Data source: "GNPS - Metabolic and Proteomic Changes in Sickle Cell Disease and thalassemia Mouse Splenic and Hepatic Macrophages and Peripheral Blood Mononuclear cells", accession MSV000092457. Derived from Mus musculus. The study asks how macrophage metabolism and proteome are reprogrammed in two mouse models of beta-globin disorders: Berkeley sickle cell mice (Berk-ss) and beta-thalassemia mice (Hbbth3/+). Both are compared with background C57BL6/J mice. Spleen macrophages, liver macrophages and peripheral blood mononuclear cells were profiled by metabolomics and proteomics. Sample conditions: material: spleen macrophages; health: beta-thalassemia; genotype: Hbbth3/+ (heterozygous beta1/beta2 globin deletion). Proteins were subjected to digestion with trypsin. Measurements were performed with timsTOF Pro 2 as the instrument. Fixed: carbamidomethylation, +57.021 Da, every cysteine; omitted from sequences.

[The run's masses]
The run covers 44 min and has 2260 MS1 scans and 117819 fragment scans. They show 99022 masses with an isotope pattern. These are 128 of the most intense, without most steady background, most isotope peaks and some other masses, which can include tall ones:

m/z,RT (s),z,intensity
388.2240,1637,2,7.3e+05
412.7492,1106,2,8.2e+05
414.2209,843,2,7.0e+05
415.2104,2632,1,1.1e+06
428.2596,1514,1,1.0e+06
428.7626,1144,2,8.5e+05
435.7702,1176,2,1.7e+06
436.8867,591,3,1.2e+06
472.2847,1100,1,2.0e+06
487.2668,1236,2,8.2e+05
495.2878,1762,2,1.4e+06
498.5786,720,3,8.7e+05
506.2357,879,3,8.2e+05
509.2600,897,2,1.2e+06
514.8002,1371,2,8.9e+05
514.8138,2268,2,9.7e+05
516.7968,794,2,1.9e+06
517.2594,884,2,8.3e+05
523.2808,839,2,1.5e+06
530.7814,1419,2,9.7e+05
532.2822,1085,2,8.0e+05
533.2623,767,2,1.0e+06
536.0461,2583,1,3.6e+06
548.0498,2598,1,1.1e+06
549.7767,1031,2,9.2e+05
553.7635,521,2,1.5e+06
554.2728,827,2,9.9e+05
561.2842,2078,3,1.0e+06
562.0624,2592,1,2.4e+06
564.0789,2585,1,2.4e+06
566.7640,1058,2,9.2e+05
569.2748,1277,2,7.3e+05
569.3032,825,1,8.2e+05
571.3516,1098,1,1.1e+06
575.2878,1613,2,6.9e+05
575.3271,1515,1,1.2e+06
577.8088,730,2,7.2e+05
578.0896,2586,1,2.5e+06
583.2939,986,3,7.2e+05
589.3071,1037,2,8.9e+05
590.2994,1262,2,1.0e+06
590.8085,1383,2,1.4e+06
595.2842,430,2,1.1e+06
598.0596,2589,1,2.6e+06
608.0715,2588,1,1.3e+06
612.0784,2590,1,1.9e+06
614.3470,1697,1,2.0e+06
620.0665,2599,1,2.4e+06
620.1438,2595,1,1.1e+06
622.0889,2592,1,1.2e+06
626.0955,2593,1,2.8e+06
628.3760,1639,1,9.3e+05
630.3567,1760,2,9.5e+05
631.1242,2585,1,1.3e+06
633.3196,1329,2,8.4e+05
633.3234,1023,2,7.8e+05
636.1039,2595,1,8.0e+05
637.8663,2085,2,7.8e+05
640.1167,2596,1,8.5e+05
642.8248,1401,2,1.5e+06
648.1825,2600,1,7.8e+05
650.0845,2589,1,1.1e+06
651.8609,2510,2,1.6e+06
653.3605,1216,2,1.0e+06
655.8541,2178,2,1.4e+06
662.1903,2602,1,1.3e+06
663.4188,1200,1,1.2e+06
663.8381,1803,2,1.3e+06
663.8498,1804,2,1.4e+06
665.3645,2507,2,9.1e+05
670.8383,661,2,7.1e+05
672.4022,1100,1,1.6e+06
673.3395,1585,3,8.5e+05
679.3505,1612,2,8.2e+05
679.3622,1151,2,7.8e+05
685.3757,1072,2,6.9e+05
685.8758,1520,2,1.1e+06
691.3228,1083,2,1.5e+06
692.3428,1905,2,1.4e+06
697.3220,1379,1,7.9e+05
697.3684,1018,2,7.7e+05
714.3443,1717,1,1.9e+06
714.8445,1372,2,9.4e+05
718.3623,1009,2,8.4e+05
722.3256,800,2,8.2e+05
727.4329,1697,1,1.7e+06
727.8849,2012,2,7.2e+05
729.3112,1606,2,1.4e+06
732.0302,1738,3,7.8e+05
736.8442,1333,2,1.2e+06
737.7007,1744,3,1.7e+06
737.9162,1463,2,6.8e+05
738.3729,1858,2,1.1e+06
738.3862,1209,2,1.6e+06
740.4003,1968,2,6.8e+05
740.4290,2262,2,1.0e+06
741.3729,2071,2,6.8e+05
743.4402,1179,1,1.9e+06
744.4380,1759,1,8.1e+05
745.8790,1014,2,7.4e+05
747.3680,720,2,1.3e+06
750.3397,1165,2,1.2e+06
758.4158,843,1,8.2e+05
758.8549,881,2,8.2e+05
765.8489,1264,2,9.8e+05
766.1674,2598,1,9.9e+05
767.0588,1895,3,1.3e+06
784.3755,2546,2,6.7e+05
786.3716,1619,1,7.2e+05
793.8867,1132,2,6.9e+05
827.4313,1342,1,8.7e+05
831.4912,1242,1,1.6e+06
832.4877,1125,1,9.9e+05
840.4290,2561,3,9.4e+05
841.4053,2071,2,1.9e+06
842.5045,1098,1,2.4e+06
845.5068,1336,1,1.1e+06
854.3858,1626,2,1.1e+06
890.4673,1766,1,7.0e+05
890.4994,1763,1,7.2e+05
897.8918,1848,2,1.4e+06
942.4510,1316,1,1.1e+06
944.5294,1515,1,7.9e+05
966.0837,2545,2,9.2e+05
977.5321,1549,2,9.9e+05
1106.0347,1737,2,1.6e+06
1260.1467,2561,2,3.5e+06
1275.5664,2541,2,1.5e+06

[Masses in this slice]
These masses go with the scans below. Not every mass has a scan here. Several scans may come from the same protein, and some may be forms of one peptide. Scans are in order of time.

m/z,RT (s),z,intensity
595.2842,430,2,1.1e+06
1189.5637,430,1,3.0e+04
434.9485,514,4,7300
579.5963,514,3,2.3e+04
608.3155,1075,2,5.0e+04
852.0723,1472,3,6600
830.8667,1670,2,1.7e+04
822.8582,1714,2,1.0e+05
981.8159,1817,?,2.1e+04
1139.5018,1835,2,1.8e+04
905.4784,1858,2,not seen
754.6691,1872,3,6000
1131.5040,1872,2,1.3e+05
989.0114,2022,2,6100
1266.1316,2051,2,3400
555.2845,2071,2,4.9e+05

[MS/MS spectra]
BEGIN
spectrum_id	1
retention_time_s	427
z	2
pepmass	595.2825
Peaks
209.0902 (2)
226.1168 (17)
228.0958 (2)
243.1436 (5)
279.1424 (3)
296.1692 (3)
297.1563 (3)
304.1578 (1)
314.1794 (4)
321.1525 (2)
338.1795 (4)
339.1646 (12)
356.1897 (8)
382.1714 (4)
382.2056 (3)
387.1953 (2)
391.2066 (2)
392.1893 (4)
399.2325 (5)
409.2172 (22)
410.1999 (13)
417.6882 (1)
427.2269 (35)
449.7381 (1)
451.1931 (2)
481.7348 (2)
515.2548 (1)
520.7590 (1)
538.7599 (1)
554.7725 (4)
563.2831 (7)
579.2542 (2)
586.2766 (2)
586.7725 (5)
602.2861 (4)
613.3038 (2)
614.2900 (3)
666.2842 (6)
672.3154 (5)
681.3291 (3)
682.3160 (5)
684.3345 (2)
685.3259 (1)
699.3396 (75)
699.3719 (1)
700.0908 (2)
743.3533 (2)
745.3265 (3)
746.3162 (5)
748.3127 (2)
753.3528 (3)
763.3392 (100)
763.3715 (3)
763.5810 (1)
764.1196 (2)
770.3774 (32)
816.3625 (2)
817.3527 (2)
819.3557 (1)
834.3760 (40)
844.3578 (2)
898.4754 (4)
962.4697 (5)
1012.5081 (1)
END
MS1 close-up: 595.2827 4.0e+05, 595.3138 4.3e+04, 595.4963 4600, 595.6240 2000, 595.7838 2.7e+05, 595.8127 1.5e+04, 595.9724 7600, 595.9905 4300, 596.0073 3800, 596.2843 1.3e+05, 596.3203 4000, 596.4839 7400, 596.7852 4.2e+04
Proposed sequence: (ac)-ANKAPSQM(ox)ER
Confidence in the match: near certain
Protein: Protein S100-A9 (S100a9, P31725)
Peak annotations:
228.0958	b2
243.1436	NK internal
297.1563	b6-H2O++
304.1578	y2
314.1794	NKA internal
338.1795	b3-H2O
339.1646	b3-NH3
356.1897	b3
382.1714	y6++
387.1953	y3-CH4SO
399.2325	a4
409.2172	b4-H2O
410.1999	b4-NH3
417.6882	y7++
427.2269	b4
449.7381	y8-CH4SO++
451.1931	y3
481.7348	y8++
515.2548	y4-CH4SO
538.7599	y9++
563.2831	precursor-CH4SO++
579.2542	y4
586.2766	precursor-H2O++
586.7725	precursor-NH3++
602.2861	y5-CH4SO
666.2842	y5
699.3396	y6-CH4SO
745.3265	y6-H2O
746.3162	y6-NH3
763.3392	y6
770.3774	y7-CH4SO
816.3625	y7-H2O
817.3527	y7-NH3
834.3760	y7
962.4697	y8
1012.5081	y9-CH4SO

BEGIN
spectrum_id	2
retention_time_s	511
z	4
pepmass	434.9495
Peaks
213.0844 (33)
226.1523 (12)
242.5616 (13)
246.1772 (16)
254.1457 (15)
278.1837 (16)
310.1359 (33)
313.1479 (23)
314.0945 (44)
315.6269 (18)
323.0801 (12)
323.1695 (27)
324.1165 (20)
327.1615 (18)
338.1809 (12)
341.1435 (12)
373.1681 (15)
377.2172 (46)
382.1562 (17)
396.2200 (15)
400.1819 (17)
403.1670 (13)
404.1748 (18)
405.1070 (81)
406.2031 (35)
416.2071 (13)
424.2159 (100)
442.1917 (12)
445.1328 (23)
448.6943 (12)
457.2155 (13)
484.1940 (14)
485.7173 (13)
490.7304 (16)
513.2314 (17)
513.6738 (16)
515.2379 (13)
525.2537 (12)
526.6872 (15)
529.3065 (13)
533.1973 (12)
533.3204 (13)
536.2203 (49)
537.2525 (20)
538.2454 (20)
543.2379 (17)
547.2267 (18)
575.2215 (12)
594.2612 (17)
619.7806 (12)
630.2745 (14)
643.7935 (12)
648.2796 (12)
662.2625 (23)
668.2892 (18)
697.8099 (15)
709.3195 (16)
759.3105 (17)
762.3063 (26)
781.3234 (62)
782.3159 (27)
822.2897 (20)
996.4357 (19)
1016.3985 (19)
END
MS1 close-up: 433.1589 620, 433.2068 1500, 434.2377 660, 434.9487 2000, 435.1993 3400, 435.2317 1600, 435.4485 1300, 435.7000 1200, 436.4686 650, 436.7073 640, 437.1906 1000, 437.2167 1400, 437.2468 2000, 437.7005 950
Proposed sequence: ESKPPDSSKDECMVK
Confidence in the match: near certain
Protein: Serotransferrin (TF, Q29443, Bos taurus), a common contaminant
Peak annotations:
246.1772	y2
310.1359	PPD internal
327.1615	b3-H2O
373.1681	KDE internal
377.2172	y3
382.1562	y6-H2O++
400.1819	y10+++
405.1070	DEC internal
424.2159	b4-H2O
533.1973	KDEC internal
537.2525	y4
648.2796	y11++
781.3234	y6
996.4357	y8

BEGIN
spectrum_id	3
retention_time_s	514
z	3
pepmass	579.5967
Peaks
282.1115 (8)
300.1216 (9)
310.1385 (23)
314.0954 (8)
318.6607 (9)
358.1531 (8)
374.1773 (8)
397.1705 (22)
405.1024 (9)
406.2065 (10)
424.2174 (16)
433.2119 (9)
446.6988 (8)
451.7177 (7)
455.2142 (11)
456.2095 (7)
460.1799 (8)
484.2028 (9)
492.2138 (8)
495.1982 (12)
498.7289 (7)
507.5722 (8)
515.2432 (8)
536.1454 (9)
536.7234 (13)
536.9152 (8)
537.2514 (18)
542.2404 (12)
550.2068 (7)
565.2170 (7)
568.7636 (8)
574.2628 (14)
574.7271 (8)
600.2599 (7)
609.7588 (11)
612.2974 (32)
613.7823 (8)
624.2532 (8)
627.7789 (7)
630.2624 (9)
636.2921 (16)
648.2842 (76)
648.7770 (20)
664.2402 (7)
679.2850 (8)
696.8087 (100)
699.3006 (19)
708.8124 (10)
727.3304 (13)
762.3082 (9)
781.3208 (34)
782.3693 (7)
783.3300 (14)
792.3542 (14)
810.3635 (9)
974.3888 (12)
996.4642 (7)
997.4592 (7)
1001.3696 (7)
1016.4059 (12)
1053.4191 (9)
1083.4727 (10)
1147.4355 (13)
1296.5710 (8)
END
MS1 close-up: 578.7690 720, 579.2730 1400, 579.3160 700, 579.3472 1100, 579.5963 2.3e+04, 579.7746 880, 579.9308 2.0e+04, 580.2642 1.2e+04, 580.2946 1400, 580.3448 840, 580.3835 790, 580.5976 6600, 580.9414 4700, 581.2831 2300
Same neutral mass as scan 2, in a different charge state and at about the same time. Recurring here: scan 2's y4, y6 and y11++.
Proposed sequence: ESKPPDSSKDECMVK
Confidence in the match: near certain
Protein: Serotransferrin (TF, Q29443, Bos taurus), a common contaminant
Peak annotations:
310.1385	PPD internal
397.1705	PPDS internal
424.2174	b4-H2O
446.6988	y7-NH3++
455.2142	y7++
484.2028	PPDSS internal
498.7289	y8++
507.5722	y13+++
515.2432	PDSSK internal
536.1454	DECM internal
537.2514	y4
542.2404	y9++
612.2974	PPDSSK internal
636.2921	b6-H2O
648.2842	y11++
696.8087	y12++
781.3208	y6
810.3635	b8-H2O
996.4642	y8
997.4592	y8 isotope
1083.4727	y9

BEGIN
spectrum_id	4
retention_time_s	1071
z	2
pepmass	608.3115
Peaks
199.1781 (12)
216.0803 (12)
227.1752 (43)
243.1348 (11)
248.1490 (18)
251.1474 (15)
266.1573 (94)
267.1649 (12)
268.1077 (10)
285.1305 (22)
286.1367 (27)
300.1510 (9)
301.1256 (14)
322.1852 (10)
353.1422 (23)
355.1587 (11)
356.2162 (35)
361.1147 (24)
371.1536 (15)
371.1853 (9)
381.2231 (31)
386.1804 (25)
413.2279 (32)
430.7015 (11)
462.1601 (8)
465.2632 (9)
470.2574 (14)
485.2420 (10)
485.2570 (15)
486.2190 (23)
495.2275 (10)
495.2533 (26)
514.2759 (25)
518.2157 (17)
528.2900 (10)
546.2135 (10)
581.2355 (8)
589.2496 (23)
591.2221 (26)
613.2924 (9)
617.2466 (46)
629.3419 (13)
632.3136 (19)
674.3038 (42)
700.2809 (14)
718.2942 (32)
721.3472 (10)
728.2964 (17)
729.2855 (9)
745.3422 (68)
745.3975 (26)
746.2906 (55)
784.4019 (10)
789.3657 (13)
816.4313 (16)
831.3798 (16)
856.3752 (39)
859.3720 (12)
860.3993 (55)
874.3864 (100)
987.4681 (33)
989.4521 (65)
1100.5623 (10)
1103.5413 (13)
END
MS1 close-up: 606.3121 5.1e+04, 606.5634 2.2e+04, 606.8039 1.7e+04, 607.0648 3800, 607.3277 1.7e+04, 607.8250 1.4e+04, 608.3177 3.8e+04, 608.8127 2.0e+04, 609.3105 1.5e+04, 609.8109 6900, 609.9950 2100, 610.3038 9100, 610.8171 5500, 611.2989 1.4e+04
Proposed sequence: LLEACTFHKP
Confidence in the match: near certain
Protein: Serotransferrin (TF, Q29443, Bos taurus), a common contaminant
Peak annotations:
199.1781	a2
227.1752	b2
356.2162	b3
361.1147	EAC internal
381.2231	y3
386.1804	y6-H2O++
413.2279	FHK internal
430.7015	y7++
462.1601	EACT internal
486.2190	y8-H2O++
495.2275	y8++
514.2759	TFHK internal
528.2900	y4
546.2135	CTFH internal
629.3419	y5
789.3657	y6
860.3993	y7
989.4521	y8
1100.5623	b9

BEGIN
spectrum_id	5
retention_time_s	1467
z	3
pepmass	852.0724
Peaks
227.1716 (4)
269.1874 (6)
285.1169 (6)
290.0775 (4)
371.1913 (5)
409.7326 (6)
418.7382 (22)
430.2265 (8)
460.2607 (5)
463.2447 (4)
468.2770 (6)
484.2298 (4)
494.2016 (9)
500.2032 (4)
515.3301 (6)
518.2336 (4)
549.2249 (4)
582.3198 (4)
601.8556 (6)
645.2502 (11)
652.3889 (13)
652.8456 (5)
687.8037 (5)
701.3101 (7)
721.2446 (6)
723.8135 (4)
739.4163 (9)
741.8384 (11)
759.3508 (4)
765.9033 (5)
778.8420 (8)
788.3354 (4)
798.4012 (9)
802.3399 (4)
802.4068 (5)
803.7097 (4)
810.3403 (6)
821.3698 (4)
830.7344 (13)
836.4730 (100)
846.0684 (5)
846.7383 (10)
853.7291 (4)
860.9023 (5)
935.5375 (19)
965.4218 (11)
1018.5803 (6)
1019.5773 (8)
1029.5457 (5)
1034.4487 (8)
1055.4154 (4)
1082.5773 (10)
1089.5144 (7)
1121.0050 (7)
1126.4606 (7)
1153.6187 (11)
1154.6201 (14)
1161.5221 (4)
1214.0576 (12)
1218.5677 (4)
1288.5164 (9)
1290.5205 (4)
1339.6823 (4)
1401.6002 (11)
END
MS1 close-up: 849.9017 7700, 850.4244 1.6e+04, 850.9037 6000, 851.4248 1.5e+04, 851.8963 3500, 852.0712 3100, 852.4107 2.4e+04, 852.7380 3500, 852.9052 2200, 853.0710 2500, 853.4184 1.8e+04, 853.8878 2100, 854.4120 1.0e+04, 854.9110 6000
Proposed sequence: KSVDDYQECYLAM(ox)VPSHAVVAR
Confidence in the match: very likely
Protein: Serotransferrin (TF, Q29443, Bos taurus), a common contaminant
Peak annotations:
409.7326	y8-H2O++
418.7382	y8++
430.2265	b4
468.2770	y9++
515.3301	y5
652.3889	y6
701.3101	b11++
739.4163	y7
810.3403	b13++
836.4730	y8
846.0684	precursor-H2O+++
935.5375	y9
965.4218	b8
1018.5803	y10-CH4SO
1019.5773	y10-CH4SO isotope
1082.5773	y10
1153.6187	y11
1154.6201	y11 isotope
1161.5221	y20-NH3++
1288.5164	b10
1401.6002	b11

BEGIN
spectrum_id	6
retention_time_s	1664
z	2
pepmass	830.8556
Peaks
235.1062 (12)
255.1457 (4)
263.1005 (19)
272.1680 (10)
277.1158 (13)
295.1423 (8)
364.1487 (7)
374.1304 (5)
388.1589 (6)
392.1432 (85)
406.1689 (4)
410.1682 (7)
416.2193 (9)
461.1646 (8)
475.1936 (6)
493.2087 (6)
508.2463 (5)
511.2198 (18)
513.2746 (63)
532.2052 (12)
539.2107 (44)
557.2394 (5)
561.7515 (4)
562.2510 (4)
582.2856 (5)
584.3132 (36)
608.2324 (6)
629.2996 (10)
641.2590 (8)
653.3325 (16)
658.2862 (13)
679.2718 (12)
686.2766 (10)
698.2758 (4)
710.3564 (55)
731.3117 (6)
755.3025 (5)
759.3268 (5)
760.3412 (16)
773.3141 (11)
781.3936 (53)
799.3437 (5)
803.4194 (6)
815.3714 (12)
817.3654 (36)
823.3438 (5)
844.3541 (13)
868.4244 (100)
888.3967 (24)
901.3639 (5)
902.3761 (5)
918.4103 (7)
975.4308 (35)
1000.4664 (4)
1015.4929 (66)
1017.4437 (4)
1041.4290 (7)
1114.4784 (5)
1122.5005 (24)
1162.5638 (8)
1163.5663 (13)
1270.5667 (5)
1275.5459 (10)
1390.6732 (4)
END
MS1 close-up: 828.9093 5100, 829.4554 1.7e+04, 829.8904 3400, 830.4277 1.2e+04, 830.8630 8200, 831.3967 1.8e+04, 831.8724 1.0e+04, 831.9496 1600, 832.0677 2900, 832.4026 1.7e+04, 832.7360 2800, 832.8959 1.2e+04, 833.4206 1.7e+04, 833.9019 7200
Proposed sequence: none found

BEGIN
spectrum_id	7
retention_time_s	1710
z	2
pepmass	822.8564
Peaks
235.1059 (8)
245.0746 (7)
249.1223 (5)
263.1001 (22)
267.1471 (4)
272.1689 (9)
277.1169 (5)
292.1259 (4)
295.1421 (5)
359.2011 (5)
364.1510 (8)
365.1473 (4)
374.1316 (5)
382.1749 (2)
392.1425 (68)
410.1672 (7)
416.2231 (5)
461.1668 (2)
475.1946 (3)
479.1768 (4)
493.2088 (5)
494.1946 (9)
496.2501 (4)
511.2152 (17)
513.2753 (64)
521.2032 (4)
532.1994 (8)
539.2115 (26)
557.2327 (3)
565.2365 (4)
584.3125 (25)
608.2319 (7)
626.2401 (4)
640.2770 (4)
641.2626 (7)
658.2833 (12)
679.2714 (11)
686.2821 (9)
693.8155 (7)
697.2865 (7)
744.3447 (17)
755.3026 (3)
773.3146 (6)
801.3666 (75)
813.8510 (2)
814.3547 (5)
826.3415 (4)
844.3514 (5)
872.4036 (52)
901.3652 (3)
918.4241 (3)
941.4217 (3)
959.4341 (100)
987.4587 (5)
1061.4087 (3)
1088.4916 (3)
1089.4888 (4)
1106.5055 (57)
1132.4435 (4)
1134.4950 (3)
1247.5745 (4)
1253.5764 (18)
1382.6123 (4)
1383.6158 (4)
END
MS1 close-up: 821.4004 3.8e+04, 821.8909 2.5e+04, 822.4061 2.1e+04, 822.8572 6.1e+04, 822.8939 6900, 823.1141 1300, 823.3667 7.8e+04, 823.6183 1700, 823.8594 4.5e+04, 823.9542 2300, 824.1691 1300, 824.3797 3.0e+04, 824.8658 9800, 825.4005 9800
Proposed sequence: FDEFFSAGCAPGSPR
Confidence in the match: near certain
Protein: Serotransferrin (TF, Q29443, Bos taurus), a common contaminant
Peak annotations:
235.1059	a2
245.0746	DE internal
249.1223	EF-CO internal
263.1001	b2
267.1471	FF-CO internal
272.1689	y2
277.1169	EF internal
295.1421	FF internal
359.2011	y3
364.1510	a3
374.1316	b3-H2O
382.1749	FFS internal
392.1425	b3
416.2231	y4
496.2501	y5-NH3
511.2152	a4
513.2753	y5
521.2032	b4-H2O
539.2115	b4
584.3125	y6
658.2833	a5
686.2821	b5
744.3447	y7
755.3026	b6-H2O
773.3146	b6
801.3666	y8
813.8510	precursor-H2O++
814.3547	precursor-NH3++
826.3415	b7-H2O
844.3514	b7
872.4036	y9
901.3652	b8
941.4217	y10-H2O
959.4341	y10
1061.4087	b9
1088.4916	y11-H2O
1089.4888	y11-NH3
1106.5055	y11
1132.4435	b10
1253.5764	y12
1382.6123	y13
1383.6158	y13 isotope

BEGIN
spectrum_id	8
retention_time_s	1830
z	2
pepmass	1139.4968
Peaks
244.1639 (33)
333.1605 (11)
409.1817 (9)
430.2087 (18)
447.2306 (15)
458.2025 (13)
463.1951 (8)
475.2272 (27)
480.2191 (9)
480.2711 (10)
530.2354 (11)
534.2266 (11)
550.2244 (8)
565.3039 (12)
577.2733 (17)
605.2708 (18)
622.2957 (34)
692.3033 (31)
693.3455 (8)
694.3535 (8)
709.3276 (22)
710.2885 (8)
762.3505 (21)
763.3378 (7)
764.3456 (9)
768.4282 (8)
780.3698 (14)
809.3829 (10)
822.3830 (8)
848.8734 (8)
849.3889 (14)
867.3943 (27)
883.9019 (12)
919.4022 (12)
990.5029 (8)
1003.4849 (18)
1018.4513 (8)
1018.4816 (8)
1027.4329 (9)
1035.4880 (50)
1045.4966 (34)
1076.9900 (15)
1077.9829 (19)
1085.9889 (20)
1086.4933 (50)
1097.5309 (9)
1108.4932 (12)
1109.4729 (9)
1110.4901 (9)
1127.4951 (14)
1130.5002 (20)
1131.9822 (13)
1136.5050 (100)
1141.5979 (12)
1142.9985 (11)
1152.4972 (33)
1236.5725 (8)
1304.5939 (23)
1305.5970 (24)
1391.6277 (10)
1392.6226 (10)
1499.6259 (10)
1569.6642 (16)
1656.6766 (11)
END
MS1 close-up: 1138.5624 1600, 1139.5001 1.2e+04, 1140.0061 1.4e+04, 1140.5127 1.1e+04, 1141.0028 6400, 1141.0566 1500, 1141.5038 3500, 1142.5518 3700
Proposed sequence: AAANFFSASCVP(ox)CADQSSFPK
Confidence in the match: likely
Protein: Serotransferrin (TF, Q29443, Bos taurus), a common contaminant, if the peptide is right
Peak annotations:
244.1639	y2
447.2306	a5
458.2025	b5-NH3
475.2272	b5
480.2191	ANFF internal
565.3039	y5
605.2708	b6-NH3
622.2957	b6
692.3033	b7-NH3
693.3455	y6
709.3276	b7
762.3505	b8-H2O
763.3378	b8-NH3
780.3698	b8
849.3889	b9-H2O
867.3943	b9
1027.4329	b10
1108.4932	b11-H2O
1109.4729	b11-NH3
1130.5002	precursor-H2O++
1152.4972	y10
1569.6642	y14
1656.6766	y15

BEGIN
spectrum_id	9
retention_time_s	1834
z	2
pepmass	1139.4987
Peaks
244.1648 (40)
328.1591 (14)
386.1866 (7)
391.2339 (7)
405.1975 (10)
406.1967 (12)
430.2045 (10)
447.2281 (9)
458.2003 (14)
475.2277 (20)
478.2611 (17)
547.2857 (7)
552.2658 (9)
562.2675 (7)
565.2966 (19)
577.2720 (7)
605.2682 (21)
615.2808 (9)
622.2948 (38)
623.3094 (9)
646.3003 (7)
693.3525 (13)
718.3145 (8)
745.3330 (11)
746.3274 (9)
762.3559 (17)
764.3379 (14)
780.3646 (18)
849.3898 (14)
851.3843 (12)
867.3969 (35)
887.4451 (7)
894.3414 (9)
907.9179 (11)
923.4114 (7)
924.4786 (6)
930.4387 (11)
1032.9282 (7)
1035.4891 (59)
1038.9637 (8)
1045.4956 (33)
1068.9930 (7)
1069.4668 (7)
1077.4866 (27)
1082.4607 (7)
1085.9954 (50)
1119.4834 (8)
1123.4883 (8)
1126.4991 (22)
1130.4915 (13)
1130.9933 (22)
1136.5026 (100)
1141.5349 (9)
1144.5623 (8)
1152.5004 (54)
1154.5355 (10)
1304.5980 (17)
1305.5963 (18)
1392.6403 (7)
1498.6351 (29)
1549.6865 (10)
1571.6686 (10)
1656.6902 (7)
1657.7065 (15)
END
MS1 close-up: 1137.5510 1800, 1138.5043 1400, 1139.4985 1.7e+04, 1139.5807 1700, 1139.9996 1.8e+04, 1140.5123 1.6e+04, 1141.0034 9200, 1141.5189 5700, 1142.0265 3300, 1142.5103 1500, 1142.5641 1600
Proposed sequence: AAANFFSASCVP(ox)CADQSSFPK
Confidence in the match: likely
Protein: Serotransferrin (TF, Q29443, Bos taurus), a common contaminant, if the peptide is right
Peak annotations:
244.1648	y2
328.1591	b4
391.2339	y3
458.2003	b5-NH3
475.2277	b5
478.2611	y4
547.2857	y5-H2O
565.2966	y5
605.2682	b6-NH3
622.2948	b6
693.3525	y6
762.3559	b8-H2O
780.3646	b8
849.3898	b9-H2O
867.3969	b9
1032.9282	y18++
1126.4991	b11
1130.4915	precursor-H2O++
1130.9933	precursor-NH3++
1152.5004	y10
1498.6351	y13
1656.6902	y15

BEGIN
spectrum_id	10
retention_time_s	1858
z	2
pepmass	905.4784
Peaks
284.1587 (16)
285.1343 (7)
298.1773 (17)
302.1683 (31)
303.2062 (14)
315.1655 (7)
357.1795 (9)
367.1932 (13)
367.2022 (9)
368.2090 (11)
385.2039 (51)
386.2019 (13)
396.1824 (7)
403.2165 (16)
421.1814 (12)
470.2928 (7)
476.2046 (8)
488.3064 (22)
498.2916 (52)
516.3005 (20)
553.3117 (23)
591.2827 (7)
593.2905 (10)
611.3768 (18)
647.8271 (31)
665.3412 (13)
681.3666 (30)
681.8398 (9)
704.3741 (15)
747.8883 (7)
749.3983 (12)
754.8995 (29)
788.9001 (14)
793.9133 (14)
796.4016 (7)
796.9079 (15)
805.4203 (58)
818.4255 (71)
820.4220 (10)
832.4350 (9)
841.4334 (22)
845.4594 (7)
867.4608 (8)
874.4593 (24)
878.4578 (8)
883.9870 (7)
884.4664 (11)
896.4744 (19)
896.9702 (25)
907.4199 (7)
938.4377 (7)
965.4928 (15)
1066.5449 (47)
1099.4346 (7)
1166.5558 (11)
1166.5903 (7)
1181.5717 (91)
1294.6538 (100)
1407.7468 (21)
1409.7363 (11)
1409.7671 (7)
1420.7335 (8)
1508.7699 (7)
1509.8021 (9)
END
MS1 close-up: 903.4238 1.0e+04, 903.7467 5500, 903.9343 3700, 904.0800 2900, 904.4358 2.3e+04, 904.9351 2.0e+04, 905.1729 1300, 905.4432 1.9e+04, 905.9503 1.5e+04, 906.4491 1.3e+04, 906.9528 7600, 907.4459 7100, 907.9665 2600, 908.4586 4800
Proposed sequence: SITTIIDTFHQYSRK
Confidence in the match: near certain
Protein: Protein S100-A9 (S100a9, P31725)
Peak annotations:
284.1587	b3-H2O
285.1343	FH internal
302.1683	b3
385.2039	b4-H2O
403.2165	b4
488.3064	a5
498.2916	b5-H2O
516.3005	b5
553.3117	y4
591.2827	y9++
611.3768	b6-H2O
647.8271	y10++
681.3666	y5
704.3741	y11++
754.8995	y12++
796.4016	y13-H2O++
796.9079	y13-NH3++
805.4203	y13++
818.4255	y6
832.4350	b14++
845.4594	b8
896.4744	precursor-H2O++
896.9702	precursor-NH3++
965.4928	y7
1066.5449	y8
1181.5717	y9
1294.6538	y10
1407.7468	y11
1420.7335	b12
1508.7699	y12

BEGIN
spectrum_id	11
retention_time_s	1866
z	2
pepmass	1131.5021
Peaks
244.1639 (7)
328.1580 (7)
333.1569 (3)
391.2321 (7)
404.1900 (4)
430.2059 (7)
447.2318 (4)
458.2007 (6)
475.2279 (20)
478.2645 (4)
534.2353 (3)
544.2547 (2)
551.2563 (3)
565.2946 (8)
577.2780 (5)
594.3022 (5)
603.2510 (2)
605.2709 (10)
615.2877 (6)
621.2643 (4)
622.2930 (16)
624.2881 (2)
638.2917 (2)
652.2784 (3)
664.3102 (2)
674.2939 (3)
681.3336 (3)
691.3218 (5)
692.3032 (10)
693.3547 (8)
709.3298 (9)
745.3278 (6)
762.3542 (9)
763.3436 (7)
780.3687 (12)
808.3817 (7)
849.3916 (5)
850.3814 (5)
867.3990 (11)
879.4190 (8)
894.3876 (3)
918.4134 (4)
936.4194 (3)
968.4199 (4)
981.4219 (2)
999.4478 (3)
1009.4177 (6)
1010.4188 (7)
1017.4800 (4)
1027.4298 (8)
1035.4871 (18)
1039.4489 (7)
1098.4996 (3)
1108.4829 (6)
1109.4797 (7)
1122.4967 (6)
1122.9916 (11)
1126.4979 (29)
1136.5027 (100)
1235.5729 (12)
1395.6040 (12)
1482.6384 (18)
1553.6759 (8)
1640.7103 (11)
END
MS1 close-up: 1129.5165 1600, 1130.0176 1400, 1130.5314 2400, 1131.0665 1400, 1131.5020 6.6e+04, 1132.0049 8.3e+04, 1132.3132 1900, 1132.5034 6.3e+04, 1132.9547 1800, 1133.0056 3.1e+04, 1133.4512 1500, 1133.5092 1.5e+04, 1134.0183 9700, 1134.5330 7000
Proposed sequence: AAANFFSASCVPCADQSSFPK
Confidence in the match: near certain
Protein: Serotransferrin (TF, Q29443, Bos taurus), a common contaminant
Peak annotations:
244.1639	y2
328.1580	b4
333.1569	ANF internal
391.2321	y3
404.1900	AANF internal
447.2318	a5
458.2007	b5-NH3
475.2279	b5
478.2645	y4
565.2946	y5
594.3022	a6
605.2709	b6-NH3
622.2930	b6
681.3336	a7
691.3218	b7-H2O
692.3032	b7-NH3
693.3547	y6
709.3298	b7
762.3542	b8-H2O
763.3436	b8-NH3
780.3687	b8
808.3817	y7
849.3916	b9-H2O
850.3814	b9-NH3
867.3990	b9
879.4190	y8
894.3876	y16++
1009.4177	b10-H2O
1027.4298	b10
1039.4489	y9
1098.4996	a11
1108.4829	b11-H2O
1109.4797	b11-NH3
1122.4967	precursor-H2O++
1122.9916	precursor-NH3++
1126.4979	b11
1136.5027	y10
1235.5729	y11
1395.6040	y12
1482.6384	y13
1553.6759	y14
1640.7103	y15

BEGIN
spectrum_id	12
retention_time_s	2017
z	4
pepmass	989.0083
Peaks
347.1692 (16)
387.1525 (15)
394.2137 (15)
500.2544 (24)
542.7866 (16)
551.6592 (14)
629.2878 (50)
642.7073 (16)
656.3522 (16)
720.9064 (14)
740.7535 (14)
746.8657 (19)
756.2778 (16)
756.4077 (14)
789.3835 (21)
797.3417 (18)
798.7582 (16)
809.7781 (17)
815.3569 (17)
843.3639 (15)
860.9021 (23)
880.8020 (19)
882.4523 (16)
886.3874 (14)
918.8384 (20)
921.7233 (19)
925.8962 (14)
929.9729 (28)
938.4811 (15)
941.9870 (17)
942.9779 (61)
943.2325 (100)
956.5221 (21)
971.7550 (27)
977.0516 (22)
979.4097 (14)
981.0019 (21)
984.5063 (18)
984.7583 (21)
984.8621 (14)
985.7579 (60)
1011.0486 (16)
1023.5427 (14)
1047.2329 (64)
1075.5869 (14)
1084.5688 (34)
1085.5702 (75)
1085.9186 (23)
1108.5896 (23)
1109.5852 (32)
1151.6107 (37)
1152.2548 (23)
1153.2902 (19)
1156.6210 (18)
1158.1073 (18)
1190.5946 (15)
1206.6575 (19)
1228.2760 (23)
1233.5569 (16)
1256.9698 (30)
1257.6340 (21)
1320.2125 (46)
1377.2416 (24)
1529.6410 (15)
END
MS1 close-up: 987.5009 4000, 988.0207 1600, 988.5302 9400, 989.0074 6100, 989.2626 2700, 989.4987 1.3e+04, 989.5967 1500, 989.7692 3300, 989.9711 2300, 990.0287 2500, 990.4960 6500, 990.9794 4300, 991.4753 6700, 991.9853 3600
Proposed sequence: AISNNEADAVTLDGGLVYEAGLKPNN(deam)LKPVVAEFHGTK
Confidence in the match: toss-up
Not ruled out: AISNNEADAVTLDGGLVYEAGLKPN(deam)NLKPVVAEFHGTK [long shot]
Protein: Serotransferrin (TF, Q29443, Bos taurus), a common contaminant, if the peptide is right
Peak annotations (top candidate):
387.1525	EADA internal
500.2544	b5
542.7866	y10++
629.2878	b6
720.9064	y13++
789.3835	y7
797.3417	b8-H2O
815.3569	b8
886.3874	b9
918.8384	y26+++
942.9779	y36++++
943.2325	y36++++ isotope
956.5221	y27+++
984.5063	precursor-H2O++++
984.7583	precursor-NH3++++
1011.0486	y19++
1075.5869	y20++
1084.5688	y10
1206.6575	y22++
1256.9698	y36+++
1320.2125	y25++

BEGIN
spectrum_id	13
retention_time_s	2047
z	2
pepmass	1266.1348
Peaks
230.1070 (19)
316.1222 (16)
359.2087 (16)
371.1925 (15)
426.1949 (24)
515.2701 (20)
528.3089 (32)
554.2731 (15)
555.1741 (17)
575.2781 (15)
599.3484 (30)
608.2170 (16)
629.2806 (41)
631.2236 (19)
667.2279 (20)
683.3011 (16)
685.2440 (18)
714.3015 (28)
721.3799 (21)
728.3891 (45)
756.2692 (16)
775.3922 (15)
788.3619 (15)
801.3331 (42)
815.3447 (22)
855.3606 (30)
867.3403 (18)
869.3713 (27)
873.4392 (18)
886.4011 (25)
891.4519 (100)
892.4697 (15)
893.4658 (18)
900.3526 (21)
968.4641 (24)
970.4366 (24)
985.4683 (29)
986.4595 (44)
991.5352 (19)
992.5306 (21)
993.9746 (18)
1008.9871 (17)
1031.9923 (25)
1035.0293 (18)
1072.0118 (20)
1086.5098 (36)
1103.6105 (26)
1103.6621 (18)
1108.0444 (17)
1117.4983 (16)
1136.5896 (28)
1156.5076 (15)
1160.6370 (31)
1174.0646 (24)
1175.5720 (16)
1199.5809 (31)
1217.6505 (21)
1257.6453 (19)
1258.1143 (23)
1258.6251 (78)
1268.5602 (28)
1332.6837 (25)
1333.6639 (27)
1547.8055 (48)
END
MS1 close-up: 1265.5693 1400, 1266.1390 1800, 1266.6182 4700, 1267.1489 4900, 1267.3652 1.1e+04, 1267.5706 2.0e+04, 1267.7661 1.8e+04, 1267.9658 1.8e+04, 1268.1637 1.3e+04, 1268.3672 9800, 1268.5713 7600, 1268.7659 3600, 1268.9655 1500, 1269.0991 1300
Proposed sequence: AISNNEADAVTLDGGLVYEAGLKPN
Confidence in the match: near certain
Protein: Serotransferrin (TF, Q29443, Bos taurus), a common contaminant
Peak annotations:
316.1222	SNN internal
371.1925	EAGL internal
528.3089	y5
599.3484	y6
629.2806	b6
683.3011	b7-NH3
728.3891	y7
815.3447	b8
869.3713	b9-NH3
873.4392	y8-H2O
886.4011	b9
891.4519	y8
985.4683	b10
1086.5098	b11
1103.6105	y10
1160.6370	y11
1174.0646	y23++
1199.5809	b12
1217.6505	y12
1257.6453	precursor-NH3++
1332.6837	y13

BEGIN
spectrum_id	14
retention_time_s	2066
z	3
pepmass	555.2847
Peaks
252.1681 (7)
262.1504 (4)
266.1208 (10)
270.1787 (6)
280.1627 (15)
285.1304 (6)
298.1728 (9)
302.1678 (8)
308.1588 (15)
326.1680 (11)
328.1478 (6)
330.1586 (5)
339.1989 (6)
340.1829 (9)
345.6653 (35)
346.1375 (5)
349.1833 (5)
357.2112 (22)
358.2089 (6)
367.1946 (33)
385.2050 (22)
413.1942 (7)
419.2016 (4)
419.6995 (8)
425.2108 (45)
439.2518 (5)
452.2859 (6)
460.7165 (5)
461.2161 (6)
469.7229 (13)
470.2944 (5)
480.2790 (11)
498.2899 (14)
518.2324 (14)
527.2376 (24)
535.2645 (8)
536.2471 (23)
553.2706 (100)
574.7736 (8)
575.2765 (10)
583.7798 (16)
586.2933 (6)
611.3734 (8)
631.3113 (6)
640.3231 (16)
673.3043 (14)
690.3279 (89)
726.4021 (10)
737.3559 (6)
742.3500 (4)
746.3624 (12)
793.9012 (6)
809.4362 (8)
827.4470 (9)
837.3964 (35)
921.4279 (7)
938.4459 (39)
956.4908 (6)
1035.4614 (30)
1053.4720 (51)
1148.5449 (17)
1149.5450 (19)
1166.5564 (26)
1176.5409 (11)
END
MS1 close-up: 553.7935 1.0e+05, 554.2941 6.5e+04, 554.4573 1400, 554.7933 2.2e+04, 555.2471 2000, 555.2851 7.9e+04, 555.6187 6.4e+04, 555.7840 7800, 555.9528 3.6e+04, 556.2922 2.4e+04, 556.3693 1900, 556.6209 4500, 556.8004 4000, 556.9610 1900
Proposed sequence: SITT(-h2o)IIDTFHQYSR
Confidence in the match: likely
Not ruled out: SIT(-h2o)TIIDTFHQYSR [long shot]; S(-h2o)ITTIIDTFHQYSR [long shot]
Protein: Protein S100-A9 (S100a9, P31725)
Peak annotations (top candidate):
262.1504	y2
280.1627	ITT(-h2o)-H2O internal
298.1728	ITT(-h2o) internal
302.1678	b3
345.6653	y5++
357.2112	a4
367.1946	b4-H2O
385.2050	b4
413.1942	FHQ internal
419.2016	y6++
425.2108	y3
460.7165	y7-H2O++
461.2161	y7-NH3++
469.7229	y7++
470.2944	a5
480.2790	b5-H2O
498.2899	b5
518.2324	y8-H2O++
527.2376	y8++
535.2645	y4-H2O
536.2471	y4-NH3
553.2706	y4
574.7736	y9-H2O++
575.2765	y9-H2O++ isotope
583.7798	y9++
611.3734	b6
631.3113	y10-H2O++
640.3231	y10++
673.3043	y5-NH3
690.3279	y5
726.4021	b7
809.4362	b8-H2O
827.4470	b8
837.3964	y6
921.4279	y7-NH3
938.4459	y7
1035.4614	y8-H2O
1053.4720	y8
1148.5449	y9-H2O
1149.5450	y9-H2O isotope
1166.5564	y9

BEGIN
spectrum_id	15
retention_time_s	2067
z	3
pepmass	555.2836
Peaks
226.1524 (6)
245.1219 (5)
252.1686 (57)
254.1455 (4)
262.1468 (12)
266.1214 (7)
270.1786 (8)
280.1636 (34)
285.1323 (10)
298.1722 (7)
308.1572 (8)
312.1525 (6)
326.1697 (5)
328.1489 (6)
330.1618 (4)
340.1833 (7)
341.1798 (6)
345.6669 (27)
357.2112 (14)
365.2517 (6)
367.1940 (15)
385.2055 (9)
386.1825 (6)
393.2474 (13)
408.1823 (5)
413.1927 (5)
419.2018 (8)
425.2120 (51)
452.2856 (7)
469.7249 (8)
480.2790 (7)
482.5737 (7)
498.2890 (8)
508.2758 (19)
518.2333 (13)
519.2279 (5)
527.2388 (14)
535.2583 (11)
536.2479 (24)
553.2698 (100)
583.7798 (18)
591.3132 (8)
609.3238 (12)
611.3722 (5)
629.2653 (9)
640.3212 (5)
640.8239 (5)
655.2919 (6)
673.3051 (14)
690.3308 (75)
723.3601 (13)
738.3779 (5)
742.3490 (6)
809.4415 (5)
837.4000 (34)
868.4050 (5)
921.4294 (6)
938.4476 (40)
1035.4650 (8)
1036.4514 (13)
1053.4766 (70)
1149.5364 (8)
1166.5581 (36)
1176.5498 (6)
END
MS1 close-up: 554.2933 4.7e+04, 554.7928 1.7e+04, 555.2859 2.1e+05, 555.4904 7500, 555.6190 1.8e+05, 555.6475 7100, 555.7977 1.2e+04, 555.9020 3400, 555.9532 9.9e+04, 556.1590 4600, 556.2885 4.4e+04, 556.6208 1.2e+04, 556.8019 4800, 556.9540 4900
Proposed sequence: SIT(-h2o)TIIDTFHQYSR
Confidence in the match: long shot
Not ruled out: SITT(-h2o)IIDTFHQYSR [long shot]; S(-h2o)ITTIIDTFHQYSR [long shot]
Protein: Protein S100-A9 (S100a9, P31725)
Peak annotations (top candidate):
245.1219	y2-NH3
262.1468	y2
266.1214	HQ internal
280.1636	IT(-h2o)T-H2O internal
285.1323	FH internal
298.1722	IT(-h2o)T internal
312.1525	IDT-H2O internal
330.1618	IDT internal
345.6669	y5++
357.2112	a4
367.1940	b4-H2O
385.2055	b4
386.1825	TFH internal
408.1823	y3-NH3
413.1927	FHQ internal
419.2018	y6++
425.2120	y3
469.7249	y7++
480.2790	b5-H2O
498.2890	b5
518.2333	y8-H2O++
527.2388	y8++
535.2583	y4-H2O
536.2479	y4-NH3
553.2698	y4
583.7798	y9++
611.3722	b6
640.3212	y10++
640.8239	y10++ isotope
673.3051	y5-NH3
690.3308	y5
723.3601	y12-H2O++
809.4415	b8-H2O
837.4000	y6
938.4476	y7
1035.4650	y8-H2O
1036.4514	y8-NH3
1053.4766	y8
1149.5364	y9-NH3
1166.5581	y9

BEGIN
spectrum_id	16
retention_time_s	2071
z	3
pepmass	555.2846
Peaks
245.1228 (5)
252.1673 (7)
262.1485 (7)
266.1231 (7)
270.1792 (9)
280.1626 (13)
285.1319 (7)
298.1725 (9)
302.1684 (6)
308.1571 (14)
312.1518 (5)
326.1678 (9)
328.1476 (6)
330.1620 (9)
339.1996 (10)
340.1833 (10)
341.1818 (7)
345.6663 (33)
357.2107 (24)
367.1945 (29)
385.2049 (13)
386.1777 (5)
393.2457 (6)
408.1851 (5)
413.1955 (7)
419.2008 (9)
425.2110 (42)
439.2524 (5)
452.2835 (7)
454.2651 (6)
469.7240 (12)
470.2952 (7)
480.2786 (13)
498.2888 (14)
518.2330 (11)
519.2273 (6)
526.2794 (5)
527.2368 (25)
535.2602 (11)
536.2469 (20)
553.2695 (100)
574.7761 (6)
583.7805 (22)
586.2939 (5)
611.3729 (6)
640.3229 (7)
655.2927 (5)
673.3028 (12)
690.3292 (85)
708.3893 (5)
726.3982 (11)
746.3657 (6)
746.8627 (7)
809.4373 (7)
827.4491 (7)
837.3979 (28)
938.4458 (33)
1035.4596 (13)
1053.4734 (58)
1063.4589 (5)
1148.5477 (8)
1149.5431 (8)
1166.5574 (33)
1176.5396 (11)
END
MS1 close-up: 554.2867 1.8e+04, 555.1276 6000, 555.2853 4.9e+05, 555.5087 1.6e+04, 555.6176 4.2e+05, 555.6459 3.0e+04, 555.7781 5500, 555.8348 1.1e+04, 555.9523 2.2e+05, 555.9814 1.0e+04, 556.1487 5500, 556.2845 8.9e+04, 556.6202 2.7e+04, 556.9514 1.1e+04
Proposed sequence: SITT(-h2o)IIDTFHQYSR
Confidence in the match: likely
Not ruled out: SIT(-h2o)TIIDTFHQYSR [long shot]; S(-h2o)ITTIIDTFHQYSR [long shot]
Protein: Protein S100-A9 (S100a9, P31725)
Peak annotations (top candidate):
245.1228	y2-NH3
262.1485	y2
266.1231	HQ internal
280.1626	ITT(-h2o)-H2O internal
285.1319	FH internal
298.1725	ITT(-h2o) internal
302.1684	b3
312.1518	IDT-H2O internal
330.1620	IDT internal
345.6663	y5++
357.2107	a4
367.1945	b4-H2O
385.2049	b4
386.1777	TFH internal
408.1851	y3-NH3
419.2008	y6++
425.2110	y3
469.7240	y7++
470.2952	a5
480.2786	b5-H2O
498.2888	b5
518.2330	y8-H2O++
527.2368	y8++
535.2602	y4-H2O
536.2469	y4-NH3
553.2695	y4
574.7761	y9-H2O++
583.7805	y9++
611.3729	b6
640.3229	y10++
673.3028	y5-NH3
690.3292	y5
708.3893	b7-H2O
726.3982	b7
809.4373	b8-H2O
827.4491	b8
837.3979	y6
938.4458	y7
1035.4596	y8-H2O
1053.4734	y8
1148.5477	y9-H2O
1149.5431	y9-H2O isotope
1166.5574	y9

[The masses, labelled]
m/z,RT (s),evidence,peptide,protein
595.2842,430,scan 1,(ac)-ANKAPSQM(ox)ER,S100a9
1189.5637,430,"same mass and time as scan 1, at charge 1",(ac)-ANKAPSQM(ox)ER,S100a9
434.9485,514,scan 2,ESKPPDSSKDECMVK,"TF of Bos taurus, a contaminant"
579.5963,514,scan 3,ESKPPDSSKDECMVK,"TF of Bos taurus, a contaminant"
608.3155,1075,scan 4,LLEACTFHKP,"TF of Bos taurus, a contaminant"
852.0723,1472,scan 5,KSVDDYQECYLAM(ox)VPSHAVVAR,"TF of Bos taurus, a contaminant"
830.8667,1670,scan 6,unknown,-
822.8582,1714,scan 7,FDEFFSAGCAPGSPR,"TF of Bos taurus, a contaminant"
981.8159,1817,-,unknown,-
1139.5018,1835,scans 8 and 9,AAANFFSASCVP(ox)CADQSSFPK (uncertain),"TF of Bos taurus, a contaminant, if the peptide is right"
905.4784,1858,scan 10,SITTIIDTFHQYSRK,S100a9
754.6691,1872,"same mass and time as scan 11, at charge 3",AAANFFSASCVPCADQSSFPK,"TF of Bos taurus, a contaminant"
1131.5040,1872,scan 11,AAANFFSASCVPCADQSSFPK,"TF of Bos taurus, a contaminant"
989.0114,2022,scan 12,AISNNEADAVTLDGGLVYEAGLKPNN(deam)LKPVVAEFHGTK (only a guess),"TF of Bos taurus, a contaminant, if the peptide is right"
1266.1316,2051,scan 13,AISNNEADAVTLDGGLVYEAGLKPN,"TF of Bos taurus, a contaminant"
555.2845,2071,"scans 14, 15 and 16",SITT(-h2o)IIDTFHQYSR (site uncertain),S100a9

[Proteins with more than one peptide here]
- Scans 1, 10, 14, 15 and 16: 3 peptides of Protein S100-A9 (S100a9, P31725). These scans cover residues 2-26 of its 113 residues.
- Scans 2, 3, 4, 5, 7, 11 and 13: 6 peptides of Serotransferrin (TF, Q29443, Bos taurus), a common contaminant. These scans cover residues 69-93, 167-187, 256-277, 351-365, 499-513 and 695-704 of its 704 residues. Scans 8, 9 and 12 may belong here too.